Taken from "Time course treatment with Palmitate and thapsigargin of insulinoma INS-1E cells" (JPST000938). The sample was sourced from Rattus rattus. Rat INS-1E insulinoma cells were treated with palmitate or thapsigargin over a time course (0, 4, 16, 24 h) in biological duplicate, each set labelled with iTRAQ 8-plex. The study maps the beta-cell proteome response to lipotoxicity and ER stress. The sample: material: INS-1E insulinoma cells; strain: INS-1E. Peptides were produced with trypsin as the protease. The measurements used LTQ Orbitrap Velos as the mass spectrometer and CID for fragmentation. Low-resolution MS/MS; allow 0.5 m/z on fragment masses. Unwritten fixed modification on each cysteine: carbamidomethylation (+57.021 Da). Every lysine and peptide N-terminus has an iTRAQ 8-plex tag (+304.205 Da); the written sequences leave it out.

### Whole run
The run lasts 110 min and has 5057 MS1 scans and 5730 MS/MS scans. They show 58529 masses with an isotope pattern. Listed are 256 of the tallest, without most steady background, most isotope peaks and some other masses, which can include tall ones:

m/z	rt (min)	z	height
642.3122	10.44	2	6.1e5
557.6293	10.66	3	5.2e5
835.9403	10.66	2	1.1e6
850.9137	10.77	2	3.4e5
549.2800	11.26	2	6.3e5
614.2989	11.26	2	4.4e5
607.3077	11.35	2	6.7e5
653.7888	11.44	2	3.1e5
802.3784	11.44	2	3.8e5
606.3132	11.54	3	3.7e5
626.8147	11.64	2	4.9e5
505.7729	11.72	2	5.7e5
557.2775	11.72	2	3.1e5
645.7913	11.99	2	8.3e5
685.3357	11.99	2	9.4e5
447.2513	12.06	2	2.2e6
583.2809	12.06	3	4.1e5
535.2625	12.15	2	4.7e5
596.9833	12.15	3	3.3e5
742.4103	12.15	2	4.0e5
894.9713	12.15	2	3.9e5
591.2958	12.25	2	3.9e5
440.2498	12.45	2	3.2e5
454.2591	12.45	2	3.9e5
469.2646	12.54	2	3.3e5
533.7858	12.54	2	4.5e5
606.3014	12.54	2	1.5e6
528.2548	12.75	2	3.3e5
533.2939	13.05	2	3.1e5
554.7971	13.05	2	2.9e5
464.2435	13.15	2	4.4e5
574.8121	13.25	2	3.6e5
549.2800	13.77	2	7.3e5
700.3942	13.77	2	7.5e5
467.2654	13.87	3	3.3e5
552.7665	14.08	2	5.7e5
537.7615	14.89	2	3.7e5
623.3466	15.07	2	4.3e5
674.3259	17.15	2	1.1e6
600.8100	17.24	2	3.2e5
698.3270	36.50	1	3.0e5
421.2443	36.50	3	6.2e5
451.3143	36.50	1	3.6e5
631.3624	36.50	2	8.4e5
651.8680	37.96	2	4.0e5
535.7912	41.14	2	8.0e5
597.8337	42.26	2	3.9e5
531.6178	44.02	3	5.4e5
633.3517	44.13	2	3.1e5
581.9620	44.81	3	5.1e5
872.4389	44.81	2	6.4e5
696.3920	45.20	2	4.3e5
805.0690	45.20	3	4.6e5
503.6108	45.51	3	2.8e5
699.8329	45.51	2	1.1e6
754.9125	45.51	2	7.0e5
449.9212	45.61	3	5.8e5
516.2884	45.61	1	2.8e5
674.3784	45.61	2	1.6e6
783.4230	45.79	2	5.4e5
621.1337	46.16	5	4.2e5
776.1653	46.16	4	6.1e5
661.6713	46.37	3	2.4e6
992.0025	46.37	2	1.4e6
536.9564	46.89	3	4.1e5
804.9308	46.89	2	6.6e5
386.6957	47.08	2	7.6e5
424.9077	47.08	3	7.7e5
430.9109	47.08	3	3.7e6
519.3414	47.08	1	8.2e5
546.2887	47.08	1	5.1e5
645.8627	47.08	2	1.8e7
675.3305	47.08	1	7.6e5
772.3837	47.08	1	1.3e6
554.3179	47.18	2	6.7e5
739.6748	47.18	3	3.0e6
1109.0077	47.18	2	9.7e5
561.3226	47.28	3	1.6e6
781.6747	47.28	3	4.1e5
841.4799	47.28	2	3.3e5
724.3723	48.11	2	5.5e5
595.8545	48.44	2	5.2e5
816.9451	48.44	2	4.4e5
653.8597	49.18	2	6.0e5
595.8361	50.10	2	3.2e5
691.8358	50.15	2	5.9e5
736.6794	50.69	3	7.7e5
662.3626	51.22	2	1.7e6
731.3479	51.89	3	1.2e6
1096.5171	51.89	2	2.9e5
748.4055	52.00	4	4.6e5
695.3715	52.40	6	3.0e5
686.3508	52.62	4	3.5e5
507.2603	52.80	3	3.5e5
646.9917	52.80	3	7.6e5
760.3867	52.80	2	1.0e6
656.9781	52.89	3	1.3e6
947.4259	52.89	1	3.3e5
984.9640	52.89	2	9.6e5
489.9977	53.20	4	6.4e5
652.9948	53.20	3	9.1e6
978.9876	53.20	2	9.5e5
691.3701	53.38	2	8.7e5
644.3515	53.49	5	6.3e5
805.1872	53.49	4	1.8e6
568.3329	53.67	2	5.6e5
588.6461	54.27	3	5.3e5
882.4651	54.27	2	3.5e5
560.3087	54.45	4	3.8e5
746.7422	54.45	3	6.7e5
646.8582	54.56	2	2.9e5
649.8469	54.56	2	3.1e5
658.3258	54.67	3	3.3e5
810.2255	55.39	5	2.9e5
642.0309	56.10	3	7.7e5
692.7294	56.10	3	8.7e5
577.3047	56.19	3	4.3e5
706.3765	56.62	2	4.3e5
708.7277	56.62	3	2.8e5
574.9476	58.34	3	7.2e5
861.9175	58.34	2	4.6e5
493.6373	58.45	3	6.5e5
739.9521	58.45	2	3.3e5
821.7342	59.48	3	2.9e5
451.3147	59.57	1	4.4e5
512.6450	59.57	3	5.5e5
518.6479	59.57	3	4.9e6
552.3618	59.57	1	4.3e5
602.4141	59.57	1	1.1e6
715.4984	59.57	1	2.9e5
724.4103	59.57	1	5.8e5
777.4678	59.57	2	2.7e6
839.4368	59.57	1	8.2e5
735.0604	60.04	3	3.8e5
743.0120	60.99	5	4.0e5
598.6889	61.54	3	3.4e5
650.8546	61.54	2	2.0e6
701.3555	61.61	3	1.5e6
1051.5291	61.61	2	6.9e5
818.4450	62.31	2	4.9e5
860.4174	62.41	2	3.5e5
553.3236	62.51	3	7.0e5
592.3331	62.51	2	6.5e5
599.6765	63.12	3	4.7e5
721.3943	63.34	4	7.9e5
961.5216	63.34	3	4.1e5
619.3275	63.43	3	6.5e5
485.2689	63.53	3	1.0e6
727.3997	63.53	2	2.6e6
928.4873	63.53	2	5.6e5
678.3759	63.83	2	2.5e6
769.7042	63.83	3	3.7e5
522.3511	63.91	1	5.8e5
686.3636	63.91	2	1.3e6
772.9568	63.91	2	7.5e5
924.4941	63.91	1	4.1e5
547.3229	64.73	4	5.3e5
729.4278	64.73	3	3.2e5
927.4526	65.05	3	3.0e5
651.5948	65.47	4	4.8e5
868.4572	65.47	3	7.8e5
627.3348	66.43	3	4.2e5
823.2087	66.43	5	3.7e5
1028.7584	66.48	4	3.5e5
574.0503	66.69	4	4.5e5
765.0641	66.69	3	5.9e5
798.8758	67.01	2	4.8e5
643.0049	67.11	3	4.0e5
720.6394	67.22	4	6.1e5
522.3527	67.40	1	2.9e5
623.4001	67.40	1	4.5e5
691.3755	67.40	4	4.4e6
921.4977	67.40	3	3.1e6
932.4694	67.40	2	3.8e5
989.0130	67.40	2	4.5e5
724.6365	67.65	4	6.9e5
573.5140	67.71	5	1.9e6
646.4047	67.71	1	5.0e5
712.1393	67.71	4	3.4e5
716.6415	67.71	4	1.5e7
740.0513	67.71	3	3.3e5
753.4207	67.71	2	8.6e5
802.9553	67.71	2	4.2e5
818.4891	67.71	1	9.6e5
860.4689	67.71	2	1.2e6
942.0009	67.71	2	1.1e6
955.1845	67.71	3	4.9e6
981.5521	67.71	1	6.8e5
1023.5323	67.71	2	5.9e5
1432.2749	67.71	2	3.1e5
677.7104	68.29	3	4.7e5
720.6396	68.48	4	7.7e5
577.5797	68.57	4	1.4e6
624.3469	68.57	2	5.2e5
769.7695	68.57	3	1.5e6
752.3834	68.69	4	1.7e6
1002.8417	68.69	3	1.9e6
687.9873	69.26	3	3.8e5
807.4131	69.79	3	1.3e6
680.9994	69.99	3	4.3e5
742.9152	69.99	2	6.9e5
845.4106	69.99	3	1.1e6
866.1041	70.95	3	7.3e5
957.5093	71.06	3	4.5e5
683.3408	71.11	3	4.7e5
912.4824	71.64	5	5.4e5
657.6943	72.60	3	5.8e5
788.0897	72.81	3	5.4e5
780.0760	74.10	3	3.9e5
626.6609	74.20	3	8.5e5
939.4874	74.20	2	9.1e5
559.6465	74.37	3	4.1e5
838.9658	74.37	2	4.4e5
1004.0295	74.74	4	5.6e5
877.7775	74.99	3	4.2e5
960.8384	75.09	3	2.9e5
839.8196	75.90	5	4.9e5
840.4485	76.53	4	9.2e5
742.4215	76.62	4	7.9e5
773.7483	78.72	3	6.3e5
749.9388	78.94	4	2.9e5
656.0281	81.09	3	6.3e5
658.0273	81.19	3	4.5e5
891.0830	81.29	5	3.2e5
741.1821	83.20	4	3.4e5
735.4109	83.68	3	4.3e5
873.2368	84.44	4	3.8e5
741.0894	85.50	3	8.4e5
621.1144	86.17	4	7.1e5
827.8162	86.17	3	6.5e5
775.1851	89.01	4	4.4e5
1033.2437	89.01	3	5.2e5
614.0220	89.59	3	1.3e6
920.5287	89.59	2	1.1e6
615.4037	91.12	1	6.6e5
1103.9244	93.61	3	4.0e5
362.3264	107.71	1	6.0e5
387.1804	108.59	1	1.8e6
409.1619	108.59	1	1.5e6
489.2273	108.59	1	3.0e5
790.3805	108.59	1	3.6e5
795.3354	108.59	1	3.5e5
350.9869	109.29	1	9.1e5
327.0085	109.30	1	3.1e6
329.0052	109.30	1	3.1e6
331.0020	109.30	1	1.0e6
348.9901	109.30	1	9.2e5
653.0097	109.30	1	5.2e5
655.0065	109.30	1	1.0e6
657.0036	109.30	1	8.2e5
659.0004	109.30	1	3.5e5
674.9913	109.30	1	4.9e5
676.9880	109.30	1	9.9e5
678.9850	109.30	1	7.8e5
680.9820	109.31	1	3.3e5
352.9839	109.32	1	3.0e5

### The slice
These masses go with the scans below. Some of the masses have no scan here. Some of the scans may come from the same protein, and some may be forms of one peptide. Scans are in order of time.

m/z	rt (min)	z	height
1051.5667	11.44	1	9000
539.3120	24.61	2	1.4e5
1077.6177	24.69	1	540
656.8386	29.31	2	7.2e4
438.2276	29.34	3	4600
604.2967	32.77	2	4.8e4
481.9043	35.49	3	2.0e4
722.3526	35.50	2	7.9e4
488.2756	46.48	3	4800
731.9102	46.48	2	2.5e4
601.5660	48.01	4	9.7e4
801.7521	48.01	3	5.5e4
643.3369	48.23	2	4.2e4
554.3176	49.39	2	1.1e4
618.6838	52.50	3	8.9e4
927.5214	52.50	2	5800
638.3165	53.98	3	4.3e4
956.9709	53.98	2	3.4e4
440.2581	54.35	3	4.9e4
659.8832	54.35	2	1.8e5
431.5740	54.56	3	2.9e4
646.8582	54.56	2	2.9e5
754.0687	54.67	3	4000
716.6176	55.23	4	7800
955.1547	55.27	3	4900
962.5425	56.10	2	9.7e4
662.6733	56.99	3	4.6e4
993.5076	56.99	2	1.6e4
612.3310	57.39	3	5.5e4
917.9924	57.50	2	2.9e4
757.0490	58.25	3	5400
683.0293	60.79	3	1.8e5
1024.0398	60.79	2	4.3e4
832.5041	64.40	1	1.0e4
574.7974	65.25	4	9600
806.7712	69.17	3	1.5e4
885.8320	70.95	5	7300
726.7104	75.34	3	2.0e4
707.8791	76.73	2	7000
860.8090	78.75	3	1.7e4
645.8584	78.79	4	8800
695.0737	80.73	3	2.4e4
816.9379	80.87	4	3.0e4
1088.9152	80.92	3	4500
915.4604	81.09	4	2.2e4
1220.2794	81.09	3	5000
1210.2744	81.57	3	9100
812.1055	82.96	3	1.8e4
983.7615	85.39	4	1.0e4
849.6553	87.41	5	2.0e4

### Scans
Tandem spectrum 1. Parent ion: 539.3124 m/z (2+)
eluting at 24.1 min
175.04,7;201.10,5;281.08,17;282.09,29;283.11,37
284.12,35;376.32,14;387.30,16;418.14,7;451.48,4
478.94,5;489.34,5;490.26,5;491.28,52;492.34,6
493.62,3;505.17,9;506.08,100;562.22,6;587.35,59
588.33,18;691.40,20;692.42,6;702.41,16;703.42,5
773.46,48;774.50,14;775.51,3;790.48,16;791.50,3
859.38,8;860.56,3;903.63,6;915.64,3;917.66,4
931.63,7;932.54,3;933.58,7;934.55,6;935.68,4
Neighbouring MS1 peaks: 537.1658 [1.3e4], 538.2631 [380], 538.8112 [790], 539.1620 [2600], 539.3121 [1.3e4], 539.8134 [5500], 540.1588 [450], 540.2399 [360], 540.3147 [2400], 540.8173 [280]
Marked peaks:
587.35: y5
491.28: b2
691.40: b4
588.33: y5 M+1
702.41: y6
387.30: y3
790.48: b5
376.32: b1
175.04: y1
692.42: b4 M+1
903.63: b6
492.34: b2 M+1
562.22: b3
703.42: y6 M+1
791.50: b5 M+1
Candidates:
1) ADAEVLR - very high
Protein: Annexin A5 (Anxa5, P14668, Rattus norvegicus)

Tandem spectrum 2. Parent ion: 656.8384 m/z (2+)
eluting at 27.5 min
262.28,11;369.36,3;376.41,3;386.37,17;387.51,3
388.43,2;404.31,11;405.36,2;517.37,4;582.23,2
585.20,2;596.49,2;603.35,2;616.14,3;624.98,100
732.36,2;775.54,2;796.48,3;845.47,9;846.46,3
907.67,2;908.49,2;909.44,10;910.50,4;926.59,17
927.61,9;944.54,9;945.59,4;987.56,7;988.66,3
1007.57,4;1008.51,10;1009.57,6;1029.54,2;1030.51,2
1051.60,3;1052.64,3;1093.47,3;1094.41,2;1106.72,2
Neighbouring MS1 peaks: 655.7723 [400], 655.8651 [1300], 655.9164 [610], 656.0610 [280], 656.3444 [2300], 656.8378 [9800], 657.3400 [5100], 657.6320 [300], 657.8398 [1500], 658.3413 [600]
Marked peaks:
404.31: b1
262.28: y2
909.44: y7
517.37: b2
910.50: y7 M+1
376.41: a1
1051.60: b6
796.48: y6
775.54: b4
405.36: b1 M+1
Candidates:
1) VLEEM[Oxidation]ESR - high
Protein: Protein lin-7 homolog C (Lin7c, Q792I0, Rattus norvegicus)

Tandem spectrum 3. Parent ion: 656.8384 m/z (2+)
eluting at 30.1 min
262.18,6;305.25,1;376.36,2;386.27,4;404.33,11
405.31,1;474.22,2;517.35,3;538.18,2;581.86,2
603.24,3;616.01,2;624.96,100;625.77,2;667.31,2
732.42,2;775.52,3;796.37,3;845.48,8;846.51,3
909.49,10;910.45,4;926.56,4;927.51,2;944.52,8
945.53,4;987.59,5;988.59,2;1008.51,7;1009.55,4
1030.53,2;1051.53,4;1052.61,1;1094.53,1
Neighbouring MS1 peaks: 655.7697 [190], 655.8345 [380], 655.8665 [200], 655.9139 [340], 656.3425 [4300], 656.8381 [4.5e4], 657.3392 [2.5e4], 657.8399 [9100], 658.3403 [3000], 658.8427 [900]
Same precursor as scan 2, but 3 min later. Recurring here: scan 2's b1, b2, b4, b6, y2, y6 and y7.
Marked peaks:
404.33: b1
909.49: y7
262.18: y2
910.45: y7 M+1
1051.53: b6
775.52: b4
517.35: b2
796.37: y6
376.36: a1
1052.61: b6 M+1
405.31: b1 M+1
Candidates:
1) VLEEM[Oxidation]ESR - very high
Protein: Protein lin-7 homolog C (Lin7c, Q792I0, Rattus norvegicus)

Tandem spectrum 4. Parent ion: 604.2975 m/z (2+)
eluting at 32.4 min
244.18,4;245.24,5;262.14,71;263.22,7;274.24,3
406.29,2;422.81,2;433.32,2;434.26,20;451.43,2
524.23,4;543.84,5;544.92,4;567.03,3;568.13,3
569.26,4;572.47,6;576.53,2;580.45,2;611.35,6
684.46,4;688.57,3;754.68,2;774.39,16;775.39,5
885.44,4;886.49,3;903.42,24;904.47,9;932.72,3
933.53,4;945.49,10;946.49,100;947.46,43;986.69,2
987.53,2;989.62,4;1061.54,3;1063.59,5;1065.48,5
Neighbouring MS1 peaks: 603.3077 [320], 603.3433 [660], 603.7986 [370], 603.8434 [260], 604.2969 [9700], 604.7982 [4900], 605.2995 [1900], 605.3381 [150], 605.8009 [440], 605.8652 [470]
Marked peaks:
946.49: b5
262.14: y2
947.46: b5 M+1
434.26: b1
774.39: y6
611.35: y5
775.39: y6 M+1
245.24: y2-NH3
684.46: b3
244.18: y2-H2O
524.23: y4
406.29: a1
Candidates:
1) EYSFDSR - low
Protein: Clustered mitochondria protein homolog (Cluh, A0A0U1RRV5, Rattus norvegicus), if the peptide is right

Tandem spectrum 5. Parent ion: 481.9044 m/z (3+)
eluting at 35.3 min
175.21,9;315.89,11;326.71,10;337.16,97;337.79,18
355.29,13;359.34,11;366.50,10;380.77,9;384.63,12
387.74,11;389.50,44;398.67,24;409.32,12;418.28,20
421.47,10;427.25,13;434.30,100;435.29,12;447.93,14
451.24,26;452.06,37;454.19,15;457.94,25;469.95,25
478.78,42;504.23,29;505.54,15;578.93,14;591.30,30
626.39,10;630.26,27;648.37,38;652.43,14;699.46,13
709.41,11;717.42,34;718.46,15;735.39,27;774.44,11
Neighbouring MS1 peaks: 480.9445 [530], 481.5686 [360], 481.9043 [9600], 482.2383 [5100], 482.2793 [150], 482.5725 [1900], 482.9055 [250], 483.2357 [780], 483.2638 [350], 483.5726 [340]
Marked peaks:
434.30: b1
648.37: y6
591.30: y5
504.23: y4
735.39: y7
418.28: b5-H2O++
578.93: b8++
652.43: b2
427.25: b5++
435.29: b1 M+1
709.41: b3
774.44: y8-H2O
626.39: b9-H2O++
175.21: y1
Candidates:
1) EW[Dioxidation]GSGSDTLR - high
Protein: Sarcoplasmic/endoplasmic reticulum calcium ATPase 2 (Atp2a2, P11507, Rattus norvegicus)

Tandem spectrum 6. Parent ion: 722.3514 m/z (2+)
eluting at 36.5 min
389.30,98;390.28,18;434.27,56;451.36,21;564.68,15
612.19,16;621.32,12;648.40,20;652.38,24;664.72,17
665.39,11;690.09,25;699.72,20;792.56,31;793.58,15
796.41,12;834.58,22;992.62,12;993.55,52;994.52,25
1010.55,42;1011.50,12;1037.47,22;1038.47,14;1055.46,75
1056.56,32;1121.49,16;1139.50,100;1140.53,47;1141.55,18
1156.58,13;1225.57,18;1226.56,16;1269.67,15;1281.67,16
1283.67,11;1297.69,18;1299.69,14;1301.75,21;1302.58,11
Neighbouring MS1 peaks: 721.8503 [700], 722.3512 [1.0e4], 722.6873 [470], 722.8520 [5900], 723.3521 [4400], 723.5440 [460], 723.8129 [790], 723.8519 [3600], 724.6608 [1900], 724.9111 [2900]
The same neutral mass as scan 5, in a different charge state. Shared peaks include that scan's b1, b2 and y6.
Marked peaks:
389.30: y3
1055.46: b7
434.27: b1
1010.55: y9
1056.56: b7 M+1
792.56: y8
652.38: b2
1037.47: b7-H2O
648.40: y6
390.28: y3 M+1
793.58: y8 M+1
1269.67: b9
1038.47: b7-H2O M+1
1156.58: b8
1011.50: y9 M+1
796.41: b4
Candidates:
1) EW[Dioxidation]GSGSDTLR - high
Protein: Sarcoplasmic/endoplasmic reticulum calcium ATPase 2 (Atp2a2, P11507, Rattus norvegicus)

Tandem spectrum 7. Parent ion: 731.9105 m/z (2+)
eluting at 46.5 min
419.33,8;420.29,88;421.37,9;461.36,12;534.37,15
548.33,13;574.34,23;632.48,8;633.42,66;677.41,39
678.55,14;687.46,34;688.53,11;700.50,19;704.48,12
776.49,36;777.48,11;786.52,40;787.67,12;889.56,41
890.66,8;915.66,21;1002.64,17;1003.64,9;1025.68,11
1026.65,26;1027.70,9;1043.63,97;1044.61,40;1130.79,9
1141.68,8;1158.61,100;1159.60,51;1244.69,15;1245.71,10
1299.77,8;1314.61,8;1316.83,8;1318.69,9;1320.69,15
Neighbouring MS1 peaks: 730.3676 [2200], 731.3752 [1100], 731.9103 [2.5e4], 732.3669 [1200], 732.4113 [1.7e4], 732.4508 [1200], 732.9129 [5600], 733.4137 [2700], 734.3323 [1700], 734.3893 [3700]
Marked peaks:
1043.63: y9
420.29: b1
889.56: b5
1044.61: y9 M+1
786.52: y7
677.41: b3
776.49: b4
687.46: y6
1026.65: y9-NH3
574.34: y5
915.66: y8
1002.64: b6
678.55: b3 M+1
548.33: b2
787.67: y7 M+1
461.36: y4
688.53: y6 M+1
1025.68: y9-H2O
777.48: b4 M+1
1130.79: b7
1027.70: y9-NH3 M+1
1003.64: b6 M+1
421.37: b1 M+1
890.66: b5 M+1
Candidates:
1) DQEVLLQTGR - very high
Protein: Rap1 GTPase-GDP dissociation stimulator 1 (Rap1gds1, A0A0G2K1D2, Rattus norvegicus)

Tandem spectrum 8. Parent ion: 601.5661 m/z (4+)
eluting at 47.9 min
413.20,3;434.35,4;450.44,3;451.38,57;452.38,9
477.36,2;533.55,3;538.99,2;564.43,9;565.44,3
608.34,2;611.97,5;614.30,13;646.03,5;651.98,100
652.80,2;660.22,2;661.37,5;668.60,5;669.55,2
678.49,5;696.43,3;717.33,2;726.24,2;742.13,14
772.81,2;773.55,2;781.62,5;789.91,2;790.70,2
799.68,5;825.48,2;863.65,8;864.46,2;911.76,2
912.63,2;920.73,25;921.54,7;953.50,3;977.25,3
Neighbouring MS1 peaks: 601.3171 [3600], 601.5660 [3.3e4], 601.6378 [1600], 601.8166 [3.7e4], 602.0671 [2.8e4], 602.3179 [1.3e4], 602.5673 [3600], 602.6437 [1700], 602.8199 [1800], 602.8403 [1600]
Marked peaks:
451.38: y1
920.73: b12++
742.13: b9++
452.38: y1 M+1
564.43: y2
863.65: b11++
678.49: y3
611.97: b7++
799.68: b10++
668.60: b8++
696.43: b3
565.44: y2 M+1
953.50: b5
825.48: b4
Candidates:
1) EM[Oxidation]DEQIRLM[Oxidation]DQNLK - very high
Protein: Tropomyosin alpha-3 chain (Tpm3, Q63610, Rattus norvegicus)

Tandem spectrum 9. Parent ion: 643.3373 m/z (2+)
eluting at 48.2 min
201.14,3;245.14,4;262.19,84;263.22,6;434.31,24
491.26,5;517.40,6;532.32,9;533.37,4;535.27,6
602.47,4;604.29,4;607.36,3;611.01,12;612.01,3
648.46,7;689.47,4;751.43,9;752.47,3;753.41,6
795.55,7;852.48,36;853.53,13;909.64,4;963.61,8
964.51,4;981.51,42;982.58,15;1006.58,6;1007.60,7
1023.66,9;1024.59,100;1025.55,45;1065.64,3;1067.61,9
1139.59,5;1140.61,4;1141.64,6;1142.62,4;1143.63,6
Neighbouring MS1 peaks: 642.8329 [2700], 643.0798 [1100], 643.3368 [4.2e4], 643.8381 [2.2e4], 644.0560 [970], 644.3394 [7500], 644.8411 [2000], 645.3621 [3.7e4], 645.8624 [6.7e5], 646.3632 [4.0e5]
Marked peaks:
1024.59: b6
262.19: y2
1025.55: b6 M+1
852.48: y7
434.31: b1
853.53: y7 M+1
751.43: y6
795.55: b4
1007.60: b6-NH3
648.46: b3
1006.58: b6-H2O
517.40: b2-H2O
535.27: b2
491.26: y4
245.14: y2-NH3
909.64: b5
752.47: y6 M+1
Candidates:
1) ETLFNDSR - very high
Protein: GRIP1-associated protein 1 (Gripap1, Q9JHZ4, Rattus norvegicus)

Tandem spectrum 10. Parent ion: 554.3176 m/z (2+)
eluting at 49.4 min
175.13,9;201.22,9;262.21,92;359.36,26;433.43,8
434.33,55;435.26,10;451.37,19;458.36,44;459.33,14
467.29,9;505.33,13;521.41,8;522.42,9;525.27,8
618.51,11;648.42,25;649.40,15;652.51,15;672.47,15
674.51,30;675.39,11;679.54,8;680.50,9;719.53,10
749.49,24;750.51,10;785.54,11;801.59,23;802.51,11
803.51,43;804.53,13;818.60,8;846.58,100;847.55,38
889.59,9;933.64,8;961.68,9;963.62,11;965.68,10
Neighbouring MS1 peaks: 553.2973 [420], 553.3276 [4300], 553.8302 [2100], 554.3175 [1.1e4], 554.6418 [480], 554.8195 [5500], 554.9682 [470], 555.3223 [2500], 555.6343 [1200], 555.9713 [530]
Marked peaks:
846.58: b5
262.21: y2
434.33: b1
847.55: b5 M+1
674.51: y6
505.33: b2
675.39: y6 M+1
618.51: b3
435.26: b1 M+1
175.13: y1
818.60: a5
933.64: b6
Candidates:
1) EALLDSR - moderate
Protein: Exportin-4 (Xpo4, A0ABK0LER7, Rattus norvegicus), if the peptide is right

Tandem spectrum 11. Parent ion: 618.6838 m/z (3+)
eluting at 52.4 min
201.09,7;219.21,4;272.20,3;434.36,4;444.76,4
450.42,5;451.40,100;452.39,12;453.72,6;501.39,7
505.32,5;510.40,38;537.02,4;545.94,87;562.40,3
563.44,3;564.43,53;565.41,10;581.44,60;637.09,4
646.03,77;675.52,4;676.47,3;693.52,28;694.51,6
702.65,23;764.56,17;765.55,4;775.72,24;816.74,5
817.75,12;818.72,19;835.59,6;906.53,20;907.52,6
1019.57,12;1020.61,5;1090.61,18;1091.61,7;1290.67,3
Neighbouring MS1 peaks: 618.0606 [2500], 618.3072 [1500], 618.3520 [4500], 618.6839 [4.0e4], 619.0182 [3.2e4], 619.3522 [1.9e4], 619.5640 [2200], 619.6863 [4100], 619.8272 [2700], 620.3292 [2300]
Marked peaks:
451.40: y1
545.94: b7++
646.03: b9++
581.44: b8++
564.43: y2
510.40: b6++
693.52: y3
702.65: b10++ or y10-NH3++
906.53: b5
1090.61: b7
764.56: y4
1019.57: b6
452.39: y1 M+1
565.41: y2 M+1
1091.61: b7 M+1
501.39: b6-H2O++
694.51: y3 M+1
453.72: b5++
907.52: b5 M+1
835.59: y5
1020.61: b6 M+1
537.02: b7-H2O++
675.52: y3-H2O
444.76: b5-H2O++
765.55: y4 M+1
637.09: b9-H2O++
562.40: b2
1290.67: b9
Candidates:
1) EQNTELAAELK - very high
Protein: GRIP1-associated protein 1 (Gripap1, Q9JHZ4, Rattus norvegicus)

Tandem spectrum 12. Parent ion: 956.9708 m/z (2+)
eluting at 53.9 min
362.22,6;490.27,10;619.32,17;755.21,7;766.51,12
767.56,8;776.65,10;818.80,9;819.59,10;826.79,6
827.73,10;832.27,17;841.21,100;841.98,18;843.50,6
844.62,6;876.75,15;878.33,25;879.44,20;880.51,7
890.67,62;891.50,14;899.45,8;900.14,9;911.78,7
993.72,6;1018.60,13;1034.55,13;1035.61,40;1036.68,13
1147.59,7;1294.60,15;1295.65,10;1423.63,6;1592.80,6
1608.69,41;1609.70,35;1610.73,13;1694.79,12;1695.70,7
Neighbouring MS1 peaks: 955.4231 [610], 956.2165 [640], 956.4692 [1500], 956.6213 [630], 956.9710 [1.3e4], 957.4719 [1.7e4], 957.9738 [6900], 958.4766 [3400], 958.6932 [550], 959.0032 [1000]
Marked peaks:
841.21: b12++
890.67: b13++
1035.61: b6
878.33: y8
879.44: b5
619.32: b3
1294.60: y11
1018.60: b6-NH3
1034.55: y9
1036.68: b6 M+1
766.51: b4
490.27: b2
776.65: y13++ or b11++
1295.65: y11 M+1
767.56: b4 M+1
880.51: b5 M+1
1147.59: y10
1423.63: y12
Candidates:
1) GQEFLRPCGTTEVD - very high
Protein: procollagen-proline 4-dioxygenase (P4ha2, A0A8I6ASK1, Rattus norvegicus)

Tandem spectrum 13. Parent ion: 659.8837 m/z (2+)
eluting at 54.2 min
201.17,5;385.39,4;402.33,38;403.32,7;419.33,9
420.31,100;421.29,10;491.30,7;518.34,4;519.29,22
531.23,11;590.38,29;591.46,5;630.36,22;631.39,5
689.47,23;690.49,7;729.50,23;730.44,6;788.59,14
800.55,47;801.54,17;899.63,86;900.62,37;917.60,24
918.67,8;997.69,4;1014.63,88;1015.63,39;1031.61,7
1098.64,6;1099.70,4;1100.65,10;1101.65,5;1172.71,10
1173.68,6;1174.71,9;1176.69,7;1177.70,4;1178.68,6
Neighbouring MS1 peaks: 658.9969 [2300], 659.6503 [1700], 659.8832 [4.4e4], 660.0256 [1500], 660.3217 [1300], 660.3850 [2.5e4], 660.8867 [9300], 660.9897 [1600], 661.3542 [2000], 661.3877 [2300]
Marked peaks:
420.31: b1
899.63: y9
800.55: y8
402.33: y4
900.62: y9 M+1
590.38: b3
917.60: b6
689.47: b4
729.50: y7
519.29: b2
630.36: y6
801.54: y8 M+1
788.59: b5
531.23: y5
421.29: b1 M+1
918.67: b6 M+1
403.32: y4 M+1
491.30: a2
690.49: b4 M+1
1031.61: b8
730.44: y7 M+1
591.46: b3 M+1
631.39: y6 M+1
385.39: y4-NH3
Candidates:
1) DVAVVEGGLR - very high
Protein: SKI2 subunit of superkiller complex (Skic2, A0ABK0KVJ4, Rattus norvegicus)

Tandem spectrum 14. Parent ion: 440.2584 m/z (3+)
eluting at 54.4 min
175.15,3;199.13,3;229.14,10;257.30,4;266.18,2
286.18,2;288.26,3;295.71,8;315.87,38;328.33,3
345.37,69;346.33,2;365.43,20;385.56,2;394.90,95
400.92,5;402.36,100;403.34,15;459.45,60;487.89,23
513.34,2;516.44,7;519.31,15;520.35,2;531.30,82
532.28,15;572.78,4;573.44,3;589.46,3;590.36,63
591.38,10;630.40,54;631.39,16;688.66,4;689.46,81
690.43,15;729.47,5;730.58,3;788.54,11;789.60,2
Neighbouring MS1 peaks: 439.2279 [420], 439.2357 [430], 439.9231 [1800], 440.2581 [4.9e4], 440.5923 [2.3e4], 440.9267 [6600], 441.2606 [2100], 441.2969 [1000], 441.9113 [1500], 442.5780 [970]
Same neutral mass as scan 13, in a different charge state and at about the same time. Shared peaks include that scan's b2, b3, b4, b5, y4, y5, y6 and y7.
Marked peaks:
402.36: y4
394.90: b5++
531.30: y5
689.46: b4
345.37: y3
590.36: b3
459.45: b6++
630.40: y6
315.87: y6++
487.89: b7++
365.43: y7++
631.39: y6 M+1
532.28: y5 M+1
403.34: y4 M+1
690.43: b4 M+1
519.31: b2
788.54: b5
591.38: b3 M+1
516.44: b8++
400.92: y8++
729.47: y7
572.78: b9++
257.30: y5-H2O++
328.33: y3-NH3
288.26: y2
730.58: y7 M+1
175.15: y1
266.18: y5++
789.60: b5 M+1
520.35: b2 M+1
513.34: y5-H2O
Candidates:
1) DVAVVEGGLR - very high
Protein: SKI2 subunit of superkiller complex (Skic2, A0ABK0KVJ4, Rattus norvegicus)

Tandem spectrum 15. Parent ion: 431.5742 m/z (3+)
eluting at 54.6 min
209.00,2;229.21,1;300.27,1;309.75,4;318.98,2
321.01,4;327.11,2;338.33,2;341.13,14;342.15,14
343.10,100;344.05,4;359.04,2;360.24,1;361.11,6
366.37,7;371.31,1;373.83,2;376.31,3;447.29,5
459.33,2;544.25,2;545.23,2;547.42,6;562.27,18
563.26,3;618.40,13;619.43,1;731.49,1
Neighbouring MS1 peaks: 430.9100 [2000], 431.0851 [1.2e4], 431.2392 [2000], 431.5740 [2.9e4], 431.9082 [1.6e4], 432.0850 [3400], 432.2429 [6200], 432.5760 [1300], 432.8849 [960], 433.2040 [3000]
Marked peaks:
562.27: y5
618.40: b3
366.37: b4++
547.42: b2
447.29: y4
309.75: b3++
376.31: y3
563.26: y5 M+1
544.25: y5-H2O
459.33: b6++
338.33: y6++
619.43: b3 M+1
731.49: b4
Candidates:
1) LEALDANSR - very high
Protein: Clathrin light chain A (Clta, P08081, Rattus norvegicus)

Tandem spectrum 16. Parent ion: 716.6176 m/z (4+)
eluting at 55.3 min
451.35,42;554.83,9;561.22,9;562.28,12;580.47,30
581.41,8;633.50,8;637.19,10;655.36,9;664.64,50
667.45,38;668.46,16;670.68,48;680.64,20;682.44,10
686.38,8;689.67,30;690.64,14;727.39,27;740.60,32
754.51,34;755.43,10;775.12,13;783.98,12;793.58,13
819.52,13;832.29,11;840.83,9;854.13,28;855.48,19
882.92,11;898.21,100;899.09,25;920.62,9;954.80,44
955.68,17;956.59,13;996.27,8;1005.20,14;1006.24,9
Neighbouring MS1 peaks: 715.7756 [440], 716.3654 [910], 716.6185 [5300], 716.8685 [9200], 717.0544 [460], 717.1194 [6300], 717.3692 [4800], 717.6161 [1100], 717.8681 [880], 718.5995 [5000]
Marked peaks:
898.21: b14++
954.80: b15++
451.35: y1
667.45: y3
754.51: y4
740.60: b11++
580.47: y2
855.48: y5
668.46: y3 M+1
1005.20: b16++
956.59: y6
775.12: b12-H2O++
793.58: b4
783.98: b12++
755.43: y4 M+1
996.27: b16-H2O++
633.50: b9++
581.41: y2 M+1
Candidates:
1) GRCDEQASGLTSLDLTTSSEK - very high
Protein: SKI2 subunit of superkiller complex (Skic2, A0ABK0KVJ4, Rattus norvegicus)

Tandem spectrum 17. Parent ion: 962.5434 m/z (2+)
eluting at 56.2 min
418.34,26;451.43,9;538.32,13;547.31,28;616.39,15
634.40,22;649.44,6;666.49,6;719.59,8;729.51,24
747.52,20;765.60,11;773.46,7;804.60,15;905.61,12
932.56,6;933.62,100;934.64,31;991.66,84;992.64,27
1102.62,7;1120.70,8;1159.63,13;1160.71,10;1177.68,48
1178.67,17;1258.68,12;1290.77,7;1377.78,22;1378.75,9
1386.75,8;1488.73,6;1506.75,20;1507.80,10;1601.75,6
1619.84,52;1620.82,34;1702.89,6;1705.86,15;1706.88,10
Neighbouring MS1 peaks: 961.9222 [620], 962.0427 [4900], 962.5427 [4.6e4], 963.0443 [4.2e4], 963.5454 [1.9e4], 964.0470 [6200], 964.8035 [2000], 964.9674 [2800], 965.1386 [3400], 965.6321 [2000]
Marked peaks:
933.62: y5
991.66: b6
1177.68: y7
934.64: y5 M+1
547.31: b2
992.64: b6 M+1
418.34: b1
729.51: b4-H2O
634.40: b3
1377.78: y9
747.52: b4
1506.75: y10
1178.67: y7 M+1
616.39: b3-H2O
1159.63: y7-H2O
1160.71: y7-H2O M+1
1507.80: y10 M+1
1378.75: y9 M+1
451.43: y1
719.59: a4
1290.77: y8
1488.73: y10-H2O
Candidates:
1) LESLEDTHMIK - low
Protein: Tribbles pseudokinase 1 (Trib1, G3V6J8, Rattus norvegicus), if the peptide is right

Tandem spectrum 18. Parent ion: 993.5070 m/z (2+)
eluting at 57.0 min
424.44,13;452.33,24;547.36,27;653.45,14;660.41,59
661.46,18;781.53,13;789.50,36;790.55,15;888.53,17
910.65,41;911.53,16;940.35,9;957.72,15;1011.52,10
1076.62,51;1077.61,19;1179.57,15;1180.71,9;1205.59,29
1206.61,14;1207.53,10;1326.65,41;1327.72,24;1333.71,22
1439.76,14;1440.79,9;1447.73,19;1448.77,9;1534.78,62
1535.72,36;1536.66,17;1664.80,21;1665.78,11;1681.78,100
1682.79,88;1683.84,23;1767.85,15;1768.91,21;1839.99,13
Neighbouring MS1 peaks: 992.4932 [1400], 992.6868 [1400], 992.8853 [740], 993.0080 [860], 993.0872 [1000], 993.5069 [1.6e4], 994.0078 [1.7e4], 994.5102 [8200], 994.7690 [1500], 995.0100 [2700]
Marked peaks:
1534.78: y14
660.41: y6
1076.62: y10
1326.65: b9
910.65: b5
1535.72: y14 M+1
789.50: y7
1205.59: y11
547.36: y5
452.33: b1
1327.72: b9 M+1
1333.71: y12
1077.61: y10 M+1
1447.73: y13
661.46: y6 M+1
888.53: y8
911.53: b5 M+1
1179.57: b8-H2O
790.55: y7 M+1
1206.61: y11 M+1
1439.76: b10
653.45: b3
781.53: b4
424.44: a1
1011.52: b6
1448.77: y13 M+1
1440.79: b10 M+1
1180.71: b8-H2O M+1
Candidates:
1) FSNQETSVEIGESVR - very high
Protein: Ribose-phosphate pyrophosphokinase 2 (Prps2, P09330, Rattus norvegicus)

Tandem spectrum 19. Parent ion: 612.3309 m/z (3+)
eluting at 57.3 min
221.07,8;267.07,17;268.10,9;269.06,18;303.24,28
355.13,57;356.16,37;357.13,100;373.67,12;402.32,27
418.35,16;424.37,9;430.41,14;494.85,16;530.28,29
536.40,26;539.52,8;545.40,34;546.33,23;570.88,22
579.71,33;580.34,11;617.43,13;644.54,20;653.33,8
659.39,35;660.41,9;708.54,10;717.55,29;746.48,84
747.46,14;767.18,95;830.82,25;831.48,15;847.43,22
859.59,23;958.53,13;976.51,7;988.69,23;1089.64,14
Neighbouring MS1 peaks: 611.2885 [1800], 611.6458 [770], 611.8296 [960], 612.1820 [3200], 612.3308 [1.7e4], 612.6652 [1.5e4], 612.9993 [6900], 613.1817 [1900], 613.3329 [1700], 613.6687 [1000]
Marked peaks:
767.18: b11++
746.48: b4 or y6
659.39: y5
545.40: y9++ or b7++
717.55: b10++
530.28: y4
303.24: y2
402.32: y3
536.40: b7-H2O++ or y9-H2O++
988.69: b6
859.59: b5
847.43: y7
644.54: b9-H2O++
418.35: b1
494.85: b6++
430.41: b5++
1089.64: y9 or b7
958.53: y8-H2O
617.43: b3
708.54: b10-H2O++
660.41: y5 M+1
424.37: y7++
653.33: b9++
976.51: y8
Candidates:
1) LQAELETSEQVQR - very high
Protein: Rab GTPase-binding effector protein 2 (Rabep2, Q62835, Rattus norvegicus)

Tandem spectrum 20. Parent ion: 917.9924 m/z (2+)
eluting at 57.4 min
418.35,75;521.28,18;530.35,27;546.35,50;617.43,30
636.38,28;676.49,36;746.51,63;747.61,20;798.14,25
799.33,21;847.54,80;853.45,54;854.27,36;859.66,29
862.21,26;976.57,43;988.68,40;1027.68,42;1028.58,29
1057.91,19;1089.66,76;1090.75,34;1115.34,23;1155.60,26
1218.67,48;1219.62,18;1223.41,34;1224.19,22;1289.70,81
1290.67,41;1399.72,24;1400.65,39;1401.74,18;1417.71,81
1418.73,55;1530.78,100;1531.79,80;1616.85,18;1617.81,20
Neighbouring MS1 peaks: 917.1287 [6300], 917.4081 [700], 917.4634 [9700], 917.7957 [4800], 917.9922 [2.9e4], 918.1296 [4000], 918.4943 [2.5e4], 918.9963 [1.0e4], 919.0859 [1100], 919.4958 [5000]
The same neutral mass as scan 19, at another charge and at about the same time. Recurring here: scan 19's b1, b3, b5, b6, y4, y7 and y8.
Marked peaks:
1417.71: y12
1289.70: y11
847.54: y7
1089.66: y9
418.35: b1
746.51: b4 or y6
1418.73: y12 M+1
546.35: b2
1218.67: y10
976.57: y8
1290.67: y11 M+1
988.68: b6
1090.75: y9 M+1
617.43: b3
859.66: b5
636.38: y11-H2O++
530.35: y4
1399.72: y12-H2O
1219.62: y10 M+1
Candidates:
1) LQAELETSEQVQR - very high
Protein: Rab GTPase-binding effector protein 2 (Rabep2, Q62835, Rattus norvegicus)

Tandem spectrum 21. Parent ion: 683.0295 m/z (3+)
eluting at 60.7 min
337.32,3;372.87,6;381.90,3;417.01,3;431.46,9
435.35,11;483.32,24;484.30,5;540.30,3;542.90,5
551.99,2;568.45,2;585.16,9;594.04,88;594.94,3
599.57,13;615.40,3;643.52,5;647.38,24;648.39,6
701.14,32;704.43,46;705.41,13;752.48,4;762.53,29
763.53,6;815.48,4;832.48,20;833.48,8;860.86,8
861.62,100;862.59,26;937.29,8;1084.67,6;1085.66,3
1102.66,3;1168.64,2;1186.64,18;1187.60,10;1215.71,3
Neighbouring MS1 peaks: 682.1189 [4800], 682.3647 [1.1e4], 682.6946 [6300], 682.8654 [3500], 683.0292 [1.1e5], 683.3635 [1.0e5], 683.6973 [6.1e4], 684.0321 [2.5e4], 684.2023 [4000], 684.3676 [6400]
Marked peaks:
861.62: b6
594.04: y11++
704.43: y6
701.14: b12++
762.53: b5
862.59: b6 M+1
647.38: y5
832.48: y7
1186.64: y11
599.57: b10-H2O++
705.41: y6 M+1
435.35: y3
1187.60: y11 M+1
585.16: y11-H2O++
431.46: b6++
937.29: b16++
833.48: y7 M+1
648.39: y5 M+1
763.53: b5 M+1
1084.67: b9-H2O
542.90: b9-H2O++
643.52: y12++
815.48: y7-NH3
417.01: y7++
1215.71: b10
1085.66: b9-H2O M+1
1102.66: b9
615.40: b4-H2O
551.99: b9++
1168.64: y11-H2O
Candidates:
1) GLGTEVPGSLQGPDPYR - high
Protein: Transmembrane protein 205 (Tmem205, A6JNV8, Rattus norvegicus)

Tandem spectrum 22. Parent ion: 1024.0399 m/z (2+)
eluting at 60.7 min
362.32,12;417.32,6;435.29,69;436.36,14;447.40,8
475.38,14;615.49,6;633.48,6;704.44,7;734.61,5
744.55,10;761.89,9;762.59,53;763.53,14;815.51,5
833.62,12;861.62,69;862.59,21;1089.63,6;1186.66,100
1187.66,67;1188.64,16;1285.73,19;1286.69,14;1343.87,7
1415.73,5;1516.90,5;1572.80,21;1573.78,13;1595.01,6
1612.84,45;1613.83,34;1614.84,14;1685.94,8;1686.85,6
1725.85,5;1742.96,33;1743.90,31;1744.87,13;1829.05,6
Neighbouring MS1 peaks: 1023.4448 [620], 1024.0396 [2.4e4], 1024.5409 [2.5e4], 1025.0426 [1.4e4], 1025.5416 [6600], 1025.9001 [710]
Same neutral mass as scan 21, at another charge and at about the same time. Recurring here: scan 21's b5, b6, y3, y6 and y11.
Marked peaks:
1186.66: y11
861.62: b6
435.29: y3
1187.66: y11 M+1
762.59: b5
1612.84: b14
1613.83: b14 M+1
862.59: b6 M+1
1572.80: y15
1285.73: y12
763.53: b5 M+1
475.38: b2
1286.69: y12 M+1
436.36: y3 M+1
1573.78: y15 M+1
362.32: b1
833.62: a6
744.55: b5-H2O
447.40: a2
1685.94: y16
704.44: y6
1343.87: b11
1089.63: y10
633.48: b4
1686.85: y16 M+1
417.32: y3-H2O
1595.01: b14-H2O
615.49: b4-H2O
734.61: a5
815.51: y7-NH3
Candidates:
1) GLGTEVPGSLQGPDPYR - very high
Protein: Transmembrane protein 205 (Tmem205, A6JNV8, Rattus norvegicus)

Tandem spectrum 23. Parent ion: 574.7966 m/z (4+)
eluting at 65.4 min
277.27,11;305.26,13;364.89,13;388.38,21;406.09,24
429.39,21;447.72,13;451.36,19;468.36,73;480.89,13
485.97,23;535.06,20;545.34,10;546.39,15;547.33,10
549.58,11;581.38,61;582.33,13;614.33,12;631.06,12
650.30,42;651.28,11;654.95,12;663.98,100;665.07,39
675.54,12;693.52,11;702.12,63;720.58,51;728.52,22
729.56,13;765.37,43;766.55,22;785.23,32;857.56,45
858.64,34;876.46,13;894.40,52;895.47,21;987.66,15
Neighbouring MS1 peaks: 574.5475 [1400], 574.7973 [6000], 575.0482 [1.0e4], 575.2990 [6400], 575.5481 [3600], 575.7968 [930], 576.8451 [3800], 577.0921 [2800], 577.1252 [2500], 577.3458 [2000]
Marked peaks:
663.98: y8++
468.36: b1
702.12: b6++
581.38: b2
894.40: y7
720.58: y9++
857.56: b4
765.37: y6
650.30: y5
785.23: y10++
485.97: b5++
728.52: b3
895.47: y7 M+1
729.56: b3 M+1
447.72: y7++
582.33: b2 M+1
480.89: y9+++
364.89: b3++
651.28: y5 M+1
Candidates:
1) YLFELKEDDEACR - very high
Protein: NAD(P)H pyrophosphatase NUDT13, mitochondrial (Nudt13, B2GV51, Rattus norvegicus)

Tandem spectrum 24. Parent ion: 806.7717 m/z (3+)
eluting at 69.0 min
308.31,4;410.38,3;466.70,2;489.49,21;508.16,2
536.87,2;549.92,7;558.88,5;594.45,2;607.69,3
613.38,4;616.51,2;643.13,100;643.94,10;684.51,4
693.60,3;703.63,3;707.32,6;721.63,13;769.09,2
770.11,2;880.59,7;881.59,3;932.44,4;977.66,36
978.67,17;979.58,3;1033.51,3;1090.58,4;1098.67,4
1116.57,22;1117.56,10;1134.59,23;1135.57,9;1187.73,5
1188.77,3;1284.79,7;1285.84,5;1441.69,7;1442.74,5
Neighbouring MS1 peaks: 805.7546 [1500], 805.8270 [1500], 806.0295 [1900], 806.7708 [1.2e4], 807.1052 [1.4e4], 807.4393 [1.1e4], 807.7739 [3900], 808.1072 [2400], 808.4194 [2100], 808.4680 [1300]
Marked peaks:
643.13: y12++
977.66: y9
1134.59: b7
1116.57: b7-H2O
489.49: y9++
978.67: y9 M+1
721.63: b10++
1135.57: b7 M+1
880.59: y8
1284.79: y12
1441.69: b10
1285.84: y12 M+1
1187.73: y11
1442.74: b10 M+1
613.38: y5
932.44: b5
1090.58: y10
1188.77: y11 M+1
881.59: y8 M+1
693.60: y13++
410.38: b4++
1033.51: b6
770.11: b11++
594.45: y11++
536.87: y10-H2O++
466.70: b5++
616.51: b8++
Candidates:
1) N[Deamidated]HM[Oxidation]DITTPPLPPVAPEVLR - moderate
2) N[Deamidated]H[Oxidation]MDITTPPLPPVAPEVLR - very low
Protein: Family with sequence similarity 120 member A (Fam120a, D4AB03, Rattus norvegicus)

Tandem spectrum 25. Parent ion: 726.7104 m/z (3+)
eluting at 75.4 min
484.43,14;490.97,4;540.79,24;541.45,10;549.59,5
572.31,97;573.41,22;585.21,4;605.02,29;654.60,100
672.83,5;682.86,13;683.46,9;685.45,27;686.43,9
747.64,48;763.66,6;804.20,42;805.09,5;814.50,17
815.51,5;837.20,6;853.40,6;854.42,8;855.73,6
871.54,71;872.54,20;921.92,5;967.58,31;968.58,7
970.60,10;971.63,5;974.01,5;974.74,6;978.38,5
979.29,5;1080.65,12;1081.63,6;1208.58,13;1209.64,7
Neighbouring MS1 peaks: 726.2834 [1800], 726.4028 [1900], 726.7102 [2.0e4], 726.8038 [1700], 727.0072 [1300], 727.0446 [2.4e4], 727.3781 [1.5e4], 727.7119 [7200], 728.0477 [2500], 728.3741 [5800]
Marked peaks:
654.60: b8++
572.31: y5
871.54: y8
747.64: b10++
804.20: b11++
967.58: b5
605.02: b7++
685.45: y6
540.79: y10-H2O++ or b6++
573.41: y5 M+1
872.54: y8 M+1
814.50: y7
484.43: b5++
682.86: b9++
1208.58: b7
1080.65: b6
970.60: y9
686.43: y6 M+1
854.42: b4
968.58: b5 M+1
1209.64: b7 M+1
971.63: y9 M+1
974.01: b14++
815.51: y7 M+1
Candidates:
1) M[Oxidation]LCEILQVGELPNEGR - very high
Protein: Engulfment and cell motility 2 (Elmo2, A0A8I6G6K9, Rattus norvegicus)

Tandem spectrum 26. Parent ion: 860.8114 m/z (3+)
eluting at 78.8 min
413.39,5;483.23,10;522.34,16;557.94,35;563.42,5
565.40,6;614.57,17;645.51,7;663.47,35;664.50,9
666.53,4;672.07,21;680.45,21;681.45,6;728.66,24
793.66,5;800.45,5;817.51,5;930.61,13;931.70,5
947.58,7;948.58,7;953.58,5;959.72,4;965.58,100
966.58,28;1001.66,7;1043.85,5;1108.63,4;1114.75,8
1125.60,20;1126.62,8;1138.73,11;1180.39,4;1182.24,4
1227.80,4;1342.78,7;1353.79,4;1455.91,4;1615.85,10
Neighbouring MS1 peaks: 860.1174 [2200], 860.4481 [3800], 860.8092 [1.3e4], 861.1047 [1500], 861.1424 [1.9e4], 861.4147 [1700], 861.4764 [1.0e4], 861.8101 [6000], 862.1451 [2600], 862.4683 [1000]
Marked peaks:
965.58: y6
663.47: b4
557.94: b9++
966.58: y6 M+1
728.66: b12++
672.07: b11++
1125.60: y7
614.57: b10++
522.34: a3
930.61: b7
1615.85: b13
483.23: y6++
664.50: b4 M+1
1126.62: y7 M+1
1114.75: b9
947.58: y6-H2O
948.58: y6-NH3
1342.78: b11
645.51: b4-H2O
565.40: y2
817.51: b6
563.42: y7++
1043.85: b8
931.70: b7 M+1
666.53: y3
1353.79: y9
1227.80: b10
1108.63: y7-NH3
959.72: y15++
1455.91: b12
Candidates:
1) SASIPGILALDLCPSDTNK - very high
Protein: Pre-mRNA-processing factor 19 (Prpf19, Q9JMJ4, Rattus norvegicus)

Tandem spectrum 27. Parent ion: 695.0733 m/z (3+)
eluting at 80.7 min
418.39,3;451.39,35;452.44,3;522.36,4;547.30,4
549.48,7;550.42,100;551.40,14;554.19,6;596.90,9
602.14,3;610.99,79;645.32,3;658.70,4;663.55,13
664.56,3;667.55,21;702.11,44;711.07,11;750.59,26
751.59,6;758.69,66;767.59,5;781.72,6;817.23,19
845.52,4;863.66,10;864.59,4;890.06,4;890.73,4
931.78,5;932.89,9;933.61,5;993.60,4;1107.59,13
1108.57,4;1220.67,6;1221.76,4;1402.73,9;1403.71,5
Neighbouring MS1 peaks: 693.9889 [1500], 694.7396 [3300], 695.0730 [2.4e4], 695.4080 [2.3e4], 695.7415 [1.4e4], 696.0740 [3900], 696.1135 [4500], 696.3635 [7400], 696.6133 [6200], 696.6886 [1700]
Marked peaks:
550.42: y2
758.69: b11-H2O++
702.11: b10-H2O++
451.39: y1
750.59: y4
667.55: b9++
817.23: b12++
551.40: y2 M+1
663.55: y3
1107.59: b7
711.07: b10++
863.66: y5
1402.73: b10-H2O
1220.67: b8
751.59: y4 M+1
1403.71: b10-H2O M+1
767.59: b11++
1108.57: b7 M+1
1221.76: b8 M+1
547.30: b2
993.60: b6
418.39: b1
452.44: y1 M+1
664.56: y3 M+1
Candidates:
1) LEESTENILSIVK - very high
Protein: Similar to regulatory factor X-associated protein (LOC499617, A6JVD9, Rattus norvegicus)

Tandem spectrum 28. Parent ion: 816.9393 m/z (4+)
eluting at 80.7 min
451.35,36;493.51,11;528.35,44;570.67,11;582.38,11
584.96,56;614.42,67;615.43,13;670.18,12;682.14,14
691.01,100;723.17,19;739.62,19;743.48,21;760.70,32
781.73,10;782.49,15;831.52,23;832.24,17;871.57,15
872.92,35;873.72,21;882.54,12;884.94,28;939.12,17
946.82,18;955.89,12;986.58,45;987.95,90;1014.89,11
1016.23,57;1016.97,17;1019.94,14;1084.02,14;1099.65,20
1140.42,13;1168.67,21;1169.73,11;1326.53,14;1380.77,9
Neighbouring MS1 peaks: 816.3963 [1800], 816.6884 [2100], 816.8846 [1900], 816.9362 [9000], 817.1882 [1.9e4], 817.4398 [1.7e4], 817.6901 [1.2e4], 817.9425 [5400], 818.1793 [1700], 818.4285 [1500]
Marked peaks:
691.01: b10++
614.42: y2
584.96: b8++
986.58: y5
528.35: b7++
451.35: y1
872.92: b14-H2O++
831.52: b13++
1168.67: b8
743.48: y3
1099.65: y6
739.62: b11++
782.49: b4
871.57: y4
1326.53: b21++
1019.94: b16++
1084.02: b17++
1140.42: b18++
615.43: y2 M+1
955.89: b15++
1169.73: b8 M+1
1380.77: b10
Candidates:
1) IHVQGTDLPDPIATFQQLDQEYK - very high
Protein: Probable ATP-dependent RNA helicase DDX52 (Ddx52, Q99PT0, Rattus norvegicus)

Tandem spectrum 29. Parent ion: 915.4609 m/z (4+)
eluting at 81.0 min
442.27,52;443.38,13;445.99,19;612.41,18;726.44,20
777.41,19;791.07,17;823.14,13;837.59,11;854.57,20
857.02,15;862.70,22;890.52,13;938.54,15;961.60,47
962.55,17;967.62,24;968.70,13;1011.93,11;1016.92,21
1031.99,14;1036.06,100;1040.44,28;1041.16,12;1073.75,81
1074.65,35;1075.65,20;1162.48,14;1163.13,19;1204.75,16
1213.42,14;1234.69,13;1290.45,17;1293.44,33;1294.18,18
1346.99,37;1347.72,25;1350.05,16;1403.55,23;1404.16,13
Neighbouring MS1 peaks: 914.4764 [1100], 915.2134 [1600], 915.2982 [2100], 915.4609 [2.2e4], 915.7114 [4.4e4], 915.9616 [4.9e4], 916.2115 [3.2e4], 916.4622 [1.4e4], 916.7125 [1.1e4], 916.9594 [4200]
Marked peaks:
442.27: y4
961.60: b7
1346.99: b21++
1293.44: y22++
1040.44: y19++
967.62: y9
1403.55: b22++
862.70: y22+++
854.57: y8
726.44: y7
445.99: b6++
777.41: b5
612.41: y6
962.55: b7 M+1
1290.45: b20++
791.07: b11++
1350.05: y23++
1213.42: y21++
890.52: b6
443.38: y4 M+1
823.14: y15++
1234.69: b9
968.70: y9 M+1
837.59: y8-NH3
1011.93: y18++
Candidates:
1) ETGANLAICQW[Dioxidation]GFDDEANHLLLQNGLPAVR - high
Protein: T-complex protein 1 subunit epsilon (Cct5, Q68FQ0, Rattus norvegicus)

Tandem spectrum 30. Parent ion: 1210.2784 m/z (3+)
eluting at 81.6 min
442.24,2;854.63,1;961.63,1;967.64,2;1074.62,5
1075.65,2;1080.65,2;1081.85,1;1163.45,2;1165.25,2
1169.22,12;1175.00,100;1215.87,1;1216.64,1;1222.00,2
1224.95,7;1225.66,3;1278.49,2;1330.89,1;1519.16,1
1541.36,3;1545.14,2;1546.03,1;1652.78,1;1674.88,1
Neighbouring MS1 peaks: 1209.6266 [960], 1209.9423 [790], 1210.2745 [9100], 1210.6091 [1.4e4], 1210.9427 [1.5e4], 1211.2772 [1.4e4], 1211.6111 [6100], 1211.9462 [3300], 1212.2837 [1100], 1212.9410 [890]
Marked peaks:
1074.62: b8
1075.65: b8 M+1
1080.65: y10
967.64: y9
961.63: b7
1330.89: y12
Candidates:
1) ETGANLAICQWGFDDEAN[Deamidated]HLLLQNGLPAVR with an M+1 precursor - low
2) ETGANLAICQWGFDDEANHLLLQNGLPAVR with an M+2 precursor - very low
3) ETGANLAICQ[Deamidated]WGFDDEANHLLLQNGLPAVR with an M+1 precursor - very low
Protein: T-complex protein 1 subunit epsilon (Cct5, Q68FQ0, Rattus norvegicus)

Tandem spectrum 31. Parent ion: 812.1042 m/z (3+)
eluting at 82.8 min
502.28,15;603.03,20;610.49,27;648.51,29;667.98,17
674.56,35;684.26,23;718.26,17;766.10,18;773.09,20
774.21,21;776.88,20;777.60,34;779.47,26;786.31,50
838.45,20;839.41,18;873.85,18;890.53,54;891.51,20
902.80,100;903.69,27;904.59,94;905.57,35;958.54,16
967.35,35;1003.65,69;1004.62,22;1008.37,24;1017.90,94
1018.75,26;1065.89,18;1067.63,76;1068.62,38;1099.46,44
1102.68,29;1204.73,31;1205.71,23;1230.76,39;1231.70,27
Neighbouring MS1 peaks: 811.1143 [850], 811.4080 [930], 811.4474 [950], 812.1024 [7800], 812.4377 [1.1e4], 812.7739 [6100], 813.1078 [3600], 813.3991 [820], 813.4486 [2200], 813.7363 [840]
Marked peaks:
904.59: y8
1067.63: y9
1003.65: b6
890.53: b5
1230.76: b8
1068.62: y9 M+1
905.57: y8 M+1
674.56: y6
777.60: b4
1204.73: y10
648.51: b3
1102.68: b7
1231.70: b8 M+1
1008.37: y17++
1205.71: y10 M+1
1004.62: b6 M+1
773.09: y13++
603.03: y10++
891.51: b5 M+1
766.10: b10++
Candidates:
1) DLDELIVQHYTELTTAIR - very high
Protein: Exocyst complex component 4 (Exoc4, Q62824, Rattus norvegicus)

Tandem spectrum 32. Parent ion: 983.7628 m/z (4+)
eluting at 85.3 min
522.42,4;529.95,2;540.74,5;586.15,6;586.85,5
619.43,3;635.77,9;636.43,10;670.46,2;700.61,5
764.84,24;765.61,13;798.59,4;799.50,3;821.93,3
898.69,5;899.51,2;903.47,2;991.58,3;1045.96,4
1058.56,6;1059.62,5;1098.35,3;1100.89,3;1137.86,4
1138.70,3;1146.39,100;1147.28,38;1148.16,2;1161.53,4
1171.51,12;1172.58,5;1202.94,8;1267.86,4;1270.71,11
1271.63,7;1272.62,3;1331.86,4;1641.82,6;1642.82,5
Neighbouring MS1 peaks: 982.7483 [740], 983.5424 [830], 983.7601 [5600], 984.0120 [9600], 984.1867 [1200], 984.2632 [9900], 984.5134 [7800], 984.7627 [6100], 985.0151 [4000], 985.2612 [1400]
Marked peaks:
1146.39: y18++
764.84: y18+++ or b9++
1171.51: b6
1270.71: b7
635.77: b7++ or y3
1202.94: y19++
1271.63: b7 M+1
1058.56: b5
1641.82: b10
1172.58: b6 M+1
1059.62: b5 M+1
1642.82: b10 M+1
1331.86: y21++
798.59: y4
522.42: y2
670.46: b2
Candidates:
1) W[Dioxidation]M[Oxidation]EVCLVEELPPTTELEEGLRNGVYLAK - low
Protein: IQ motif containing GTPase activating protein 2 (Iqgap2, A0A8I6AM38, Rattus norvegicus), if the peptide is right

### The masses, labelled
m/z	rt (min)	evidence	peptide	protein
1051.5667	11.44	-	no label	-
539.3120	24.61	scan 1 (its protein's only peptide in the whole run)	ADAEVLR	Anxa5 (rests on one peptide)
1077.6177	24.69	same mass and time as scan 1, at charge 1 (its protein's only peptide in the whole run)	ADAEVLR	Anxa5 (rests on one peptide)
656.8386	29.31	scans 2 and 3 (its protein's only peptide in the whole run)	VLEEM[Oxidation]ESR	Lin7c (rests on one peptide)
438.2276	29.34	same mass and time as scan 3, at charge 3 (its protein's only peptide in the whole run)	VLEEM[Oxidation]ESR	Lin7c (rests on one peptide)
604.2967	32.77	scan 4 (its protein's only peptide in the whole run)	EYSFDSR (uncertain)	Cluh, if the peptide is right (rests on one peptide)
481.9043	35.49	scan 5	EW[Dioxidation]GSGSDTLR	Atp2a2
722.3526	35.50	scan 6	EW[Dioxidation]GSGSDTLR	Atp2a2
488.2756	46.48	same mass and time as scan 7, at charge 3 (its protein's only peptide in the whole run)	DQEVLLQTGR	Rap1gds1 (rests on one peptide)
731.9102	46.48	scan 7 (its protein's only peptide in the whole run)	DQEVLLQTGR	Rap1gds1 (rests on one peptide)
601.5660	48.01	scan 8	EM[Oxidation]DEQIRLM[Oxidation]DQNLK	Tpm3
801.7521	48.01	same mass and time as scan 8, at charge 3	EM[Oxidation]DEQIRLM[Oxidation]DQNLK	Tpm3
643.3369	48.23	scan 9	ETLFNDSR	Gripap1
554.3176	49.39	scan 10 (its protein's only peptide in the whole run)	EALLDSR (uncertain)	Xpo4, if the peptide is right (rests on one peptide)
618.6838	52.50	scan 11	EQNTELAAELK	Gripap1
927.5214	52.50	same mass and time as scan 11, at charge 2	EQNTELAAELK	Gripap1
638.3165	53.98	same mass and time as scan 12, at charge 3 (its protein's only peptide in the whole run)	GQEFLRPCGTTEVD	P4ha2 (rests on one peptide)
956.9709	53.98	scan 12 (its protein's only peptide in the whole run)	GQEFLRPCGTTEVD	P4ha2 (rests on one peptide)
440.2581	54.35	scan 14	DVAVVEGGLR	Skic2
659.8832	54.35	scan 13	DVAVVEGGLR	Skic2
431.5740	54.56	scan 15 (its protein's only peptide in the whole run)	LEALDANSR	Clta (rests on one peptide)
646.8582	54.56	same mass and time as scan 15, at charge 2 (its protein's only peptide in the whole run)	LEALDANSR	Clta (rests on one peptide)
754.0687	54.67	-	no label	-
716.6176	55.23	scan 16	GRCDEQASGLTSLDLTTSSEK	Skic2
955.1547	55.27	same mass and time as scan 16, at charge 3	GRCDEQASGLTSLDLTTSSEK	Skic2
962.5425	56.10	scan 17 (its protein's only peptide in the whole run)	LESLEDTHMIK (uncertain)	Trib1, if the peptide is right (rests on one peptide)
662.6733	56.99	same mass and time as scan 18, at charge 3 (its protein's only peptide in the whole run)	FSNQETSVEIGESVR	Prps2 (rests on one peptide)
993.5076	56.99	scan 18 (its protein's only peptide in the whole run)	FSNQETSVEIGESVR	Prps2 (rests on one peptide)
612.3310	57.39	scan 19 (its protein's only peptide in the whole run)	LQAELETSEQVQR	Rabep2 (rests on one peptide)
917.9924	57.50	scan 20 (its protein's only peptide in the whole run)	LQAELETSEQVQR	Rabep2 (rests on one peptide)
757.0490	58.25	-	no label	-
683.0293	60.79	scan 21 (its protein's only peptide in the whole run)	GLGTEVPGSLQGPDPYR	Tmem205 (rests on one peptide)
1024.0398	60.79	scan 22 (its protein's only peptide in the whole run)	GLGTEVPGSLQGPDPYR	Tmem205 (rests on one peptide)
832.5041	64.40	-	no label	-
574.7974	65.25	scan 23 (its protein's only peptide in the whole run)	YLFELKEDDEACR	Nudt13 (rests on one peptide)
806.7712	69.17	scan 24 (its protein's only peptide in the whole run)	N[Deamidated]HM[Oxidation]DITTPPLPPVAPEVLR (site uncertain)	Fam120a (rests on one peptide)
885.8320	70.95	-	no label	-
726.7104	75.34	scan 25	M[Oxidation]LCEILQVGELPNEGR	Elmo2
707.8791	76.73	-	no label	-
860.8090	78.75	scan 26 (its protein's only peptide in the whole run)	SASIPGILALDLCPSDTNK	Prpf19 (rests on one peptide)
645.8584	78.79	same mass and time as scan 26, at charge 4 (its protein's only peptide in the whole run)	SASIPGILALDLCPSDTNK	Prpf19 (rests on one peptide)
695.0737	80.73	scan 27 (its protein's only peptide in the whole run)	LEESTENILSIVK	Similar to regulatory factor X-associated protein (A6JVD9) (rests on one peptide)
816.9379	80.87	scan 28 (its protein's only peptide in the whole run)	IHVQGTDLPDPIATFQQLDQEYK	Ddx52 (rests on one peptide)
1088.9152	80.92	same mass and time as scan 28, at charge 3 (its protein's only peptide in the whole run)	IHVQGTDLPDPIATFQQLDQEYK	Ddx52 (rests on one peptide)
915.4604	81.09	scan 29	ETGANLAICQW[Dioxidation]GFDDEANHLLLQNGLPAVR	Cct5
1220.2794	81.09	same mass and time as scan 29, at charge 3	ETGANLAICQW[Dioxidation]GFDDEANHLLLQNGLPAVR	Cct5
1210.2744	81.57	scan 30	ETGANLAICQWGFDDEAN[Deamidated]HLLLQNGLPAVR with an M+1 precursor (uncertain)	Cct5
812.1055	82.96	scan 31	DLDELIVQHYTELTTAIR	Exoc4
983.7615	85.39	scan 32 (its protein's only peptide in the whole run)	W[Dioxidation]M[Oxidation]EVCLVEELPPTTELEEGLRNGVYLAK (only a guess)	Iqgap2, if the peptide is right (rests on one peptide)
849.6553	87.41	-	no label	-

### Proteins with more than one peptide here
- Scans 9 and 11: 2 peptides of GRIP1-associated protein 1 (Gripap1, Q9JHZ4, Rattus norvegicus). These scans cover residues 246-253 and 357-367 of its 837 residues.
- Scans 13, 14 and 16: 2 peptides of SKI2 subunit of superkiller complex (Skic2, A0ABK0KVJ4, Rattus norvegicus). These scans cover residues 574-594 and 990-999 of its 1244 residues.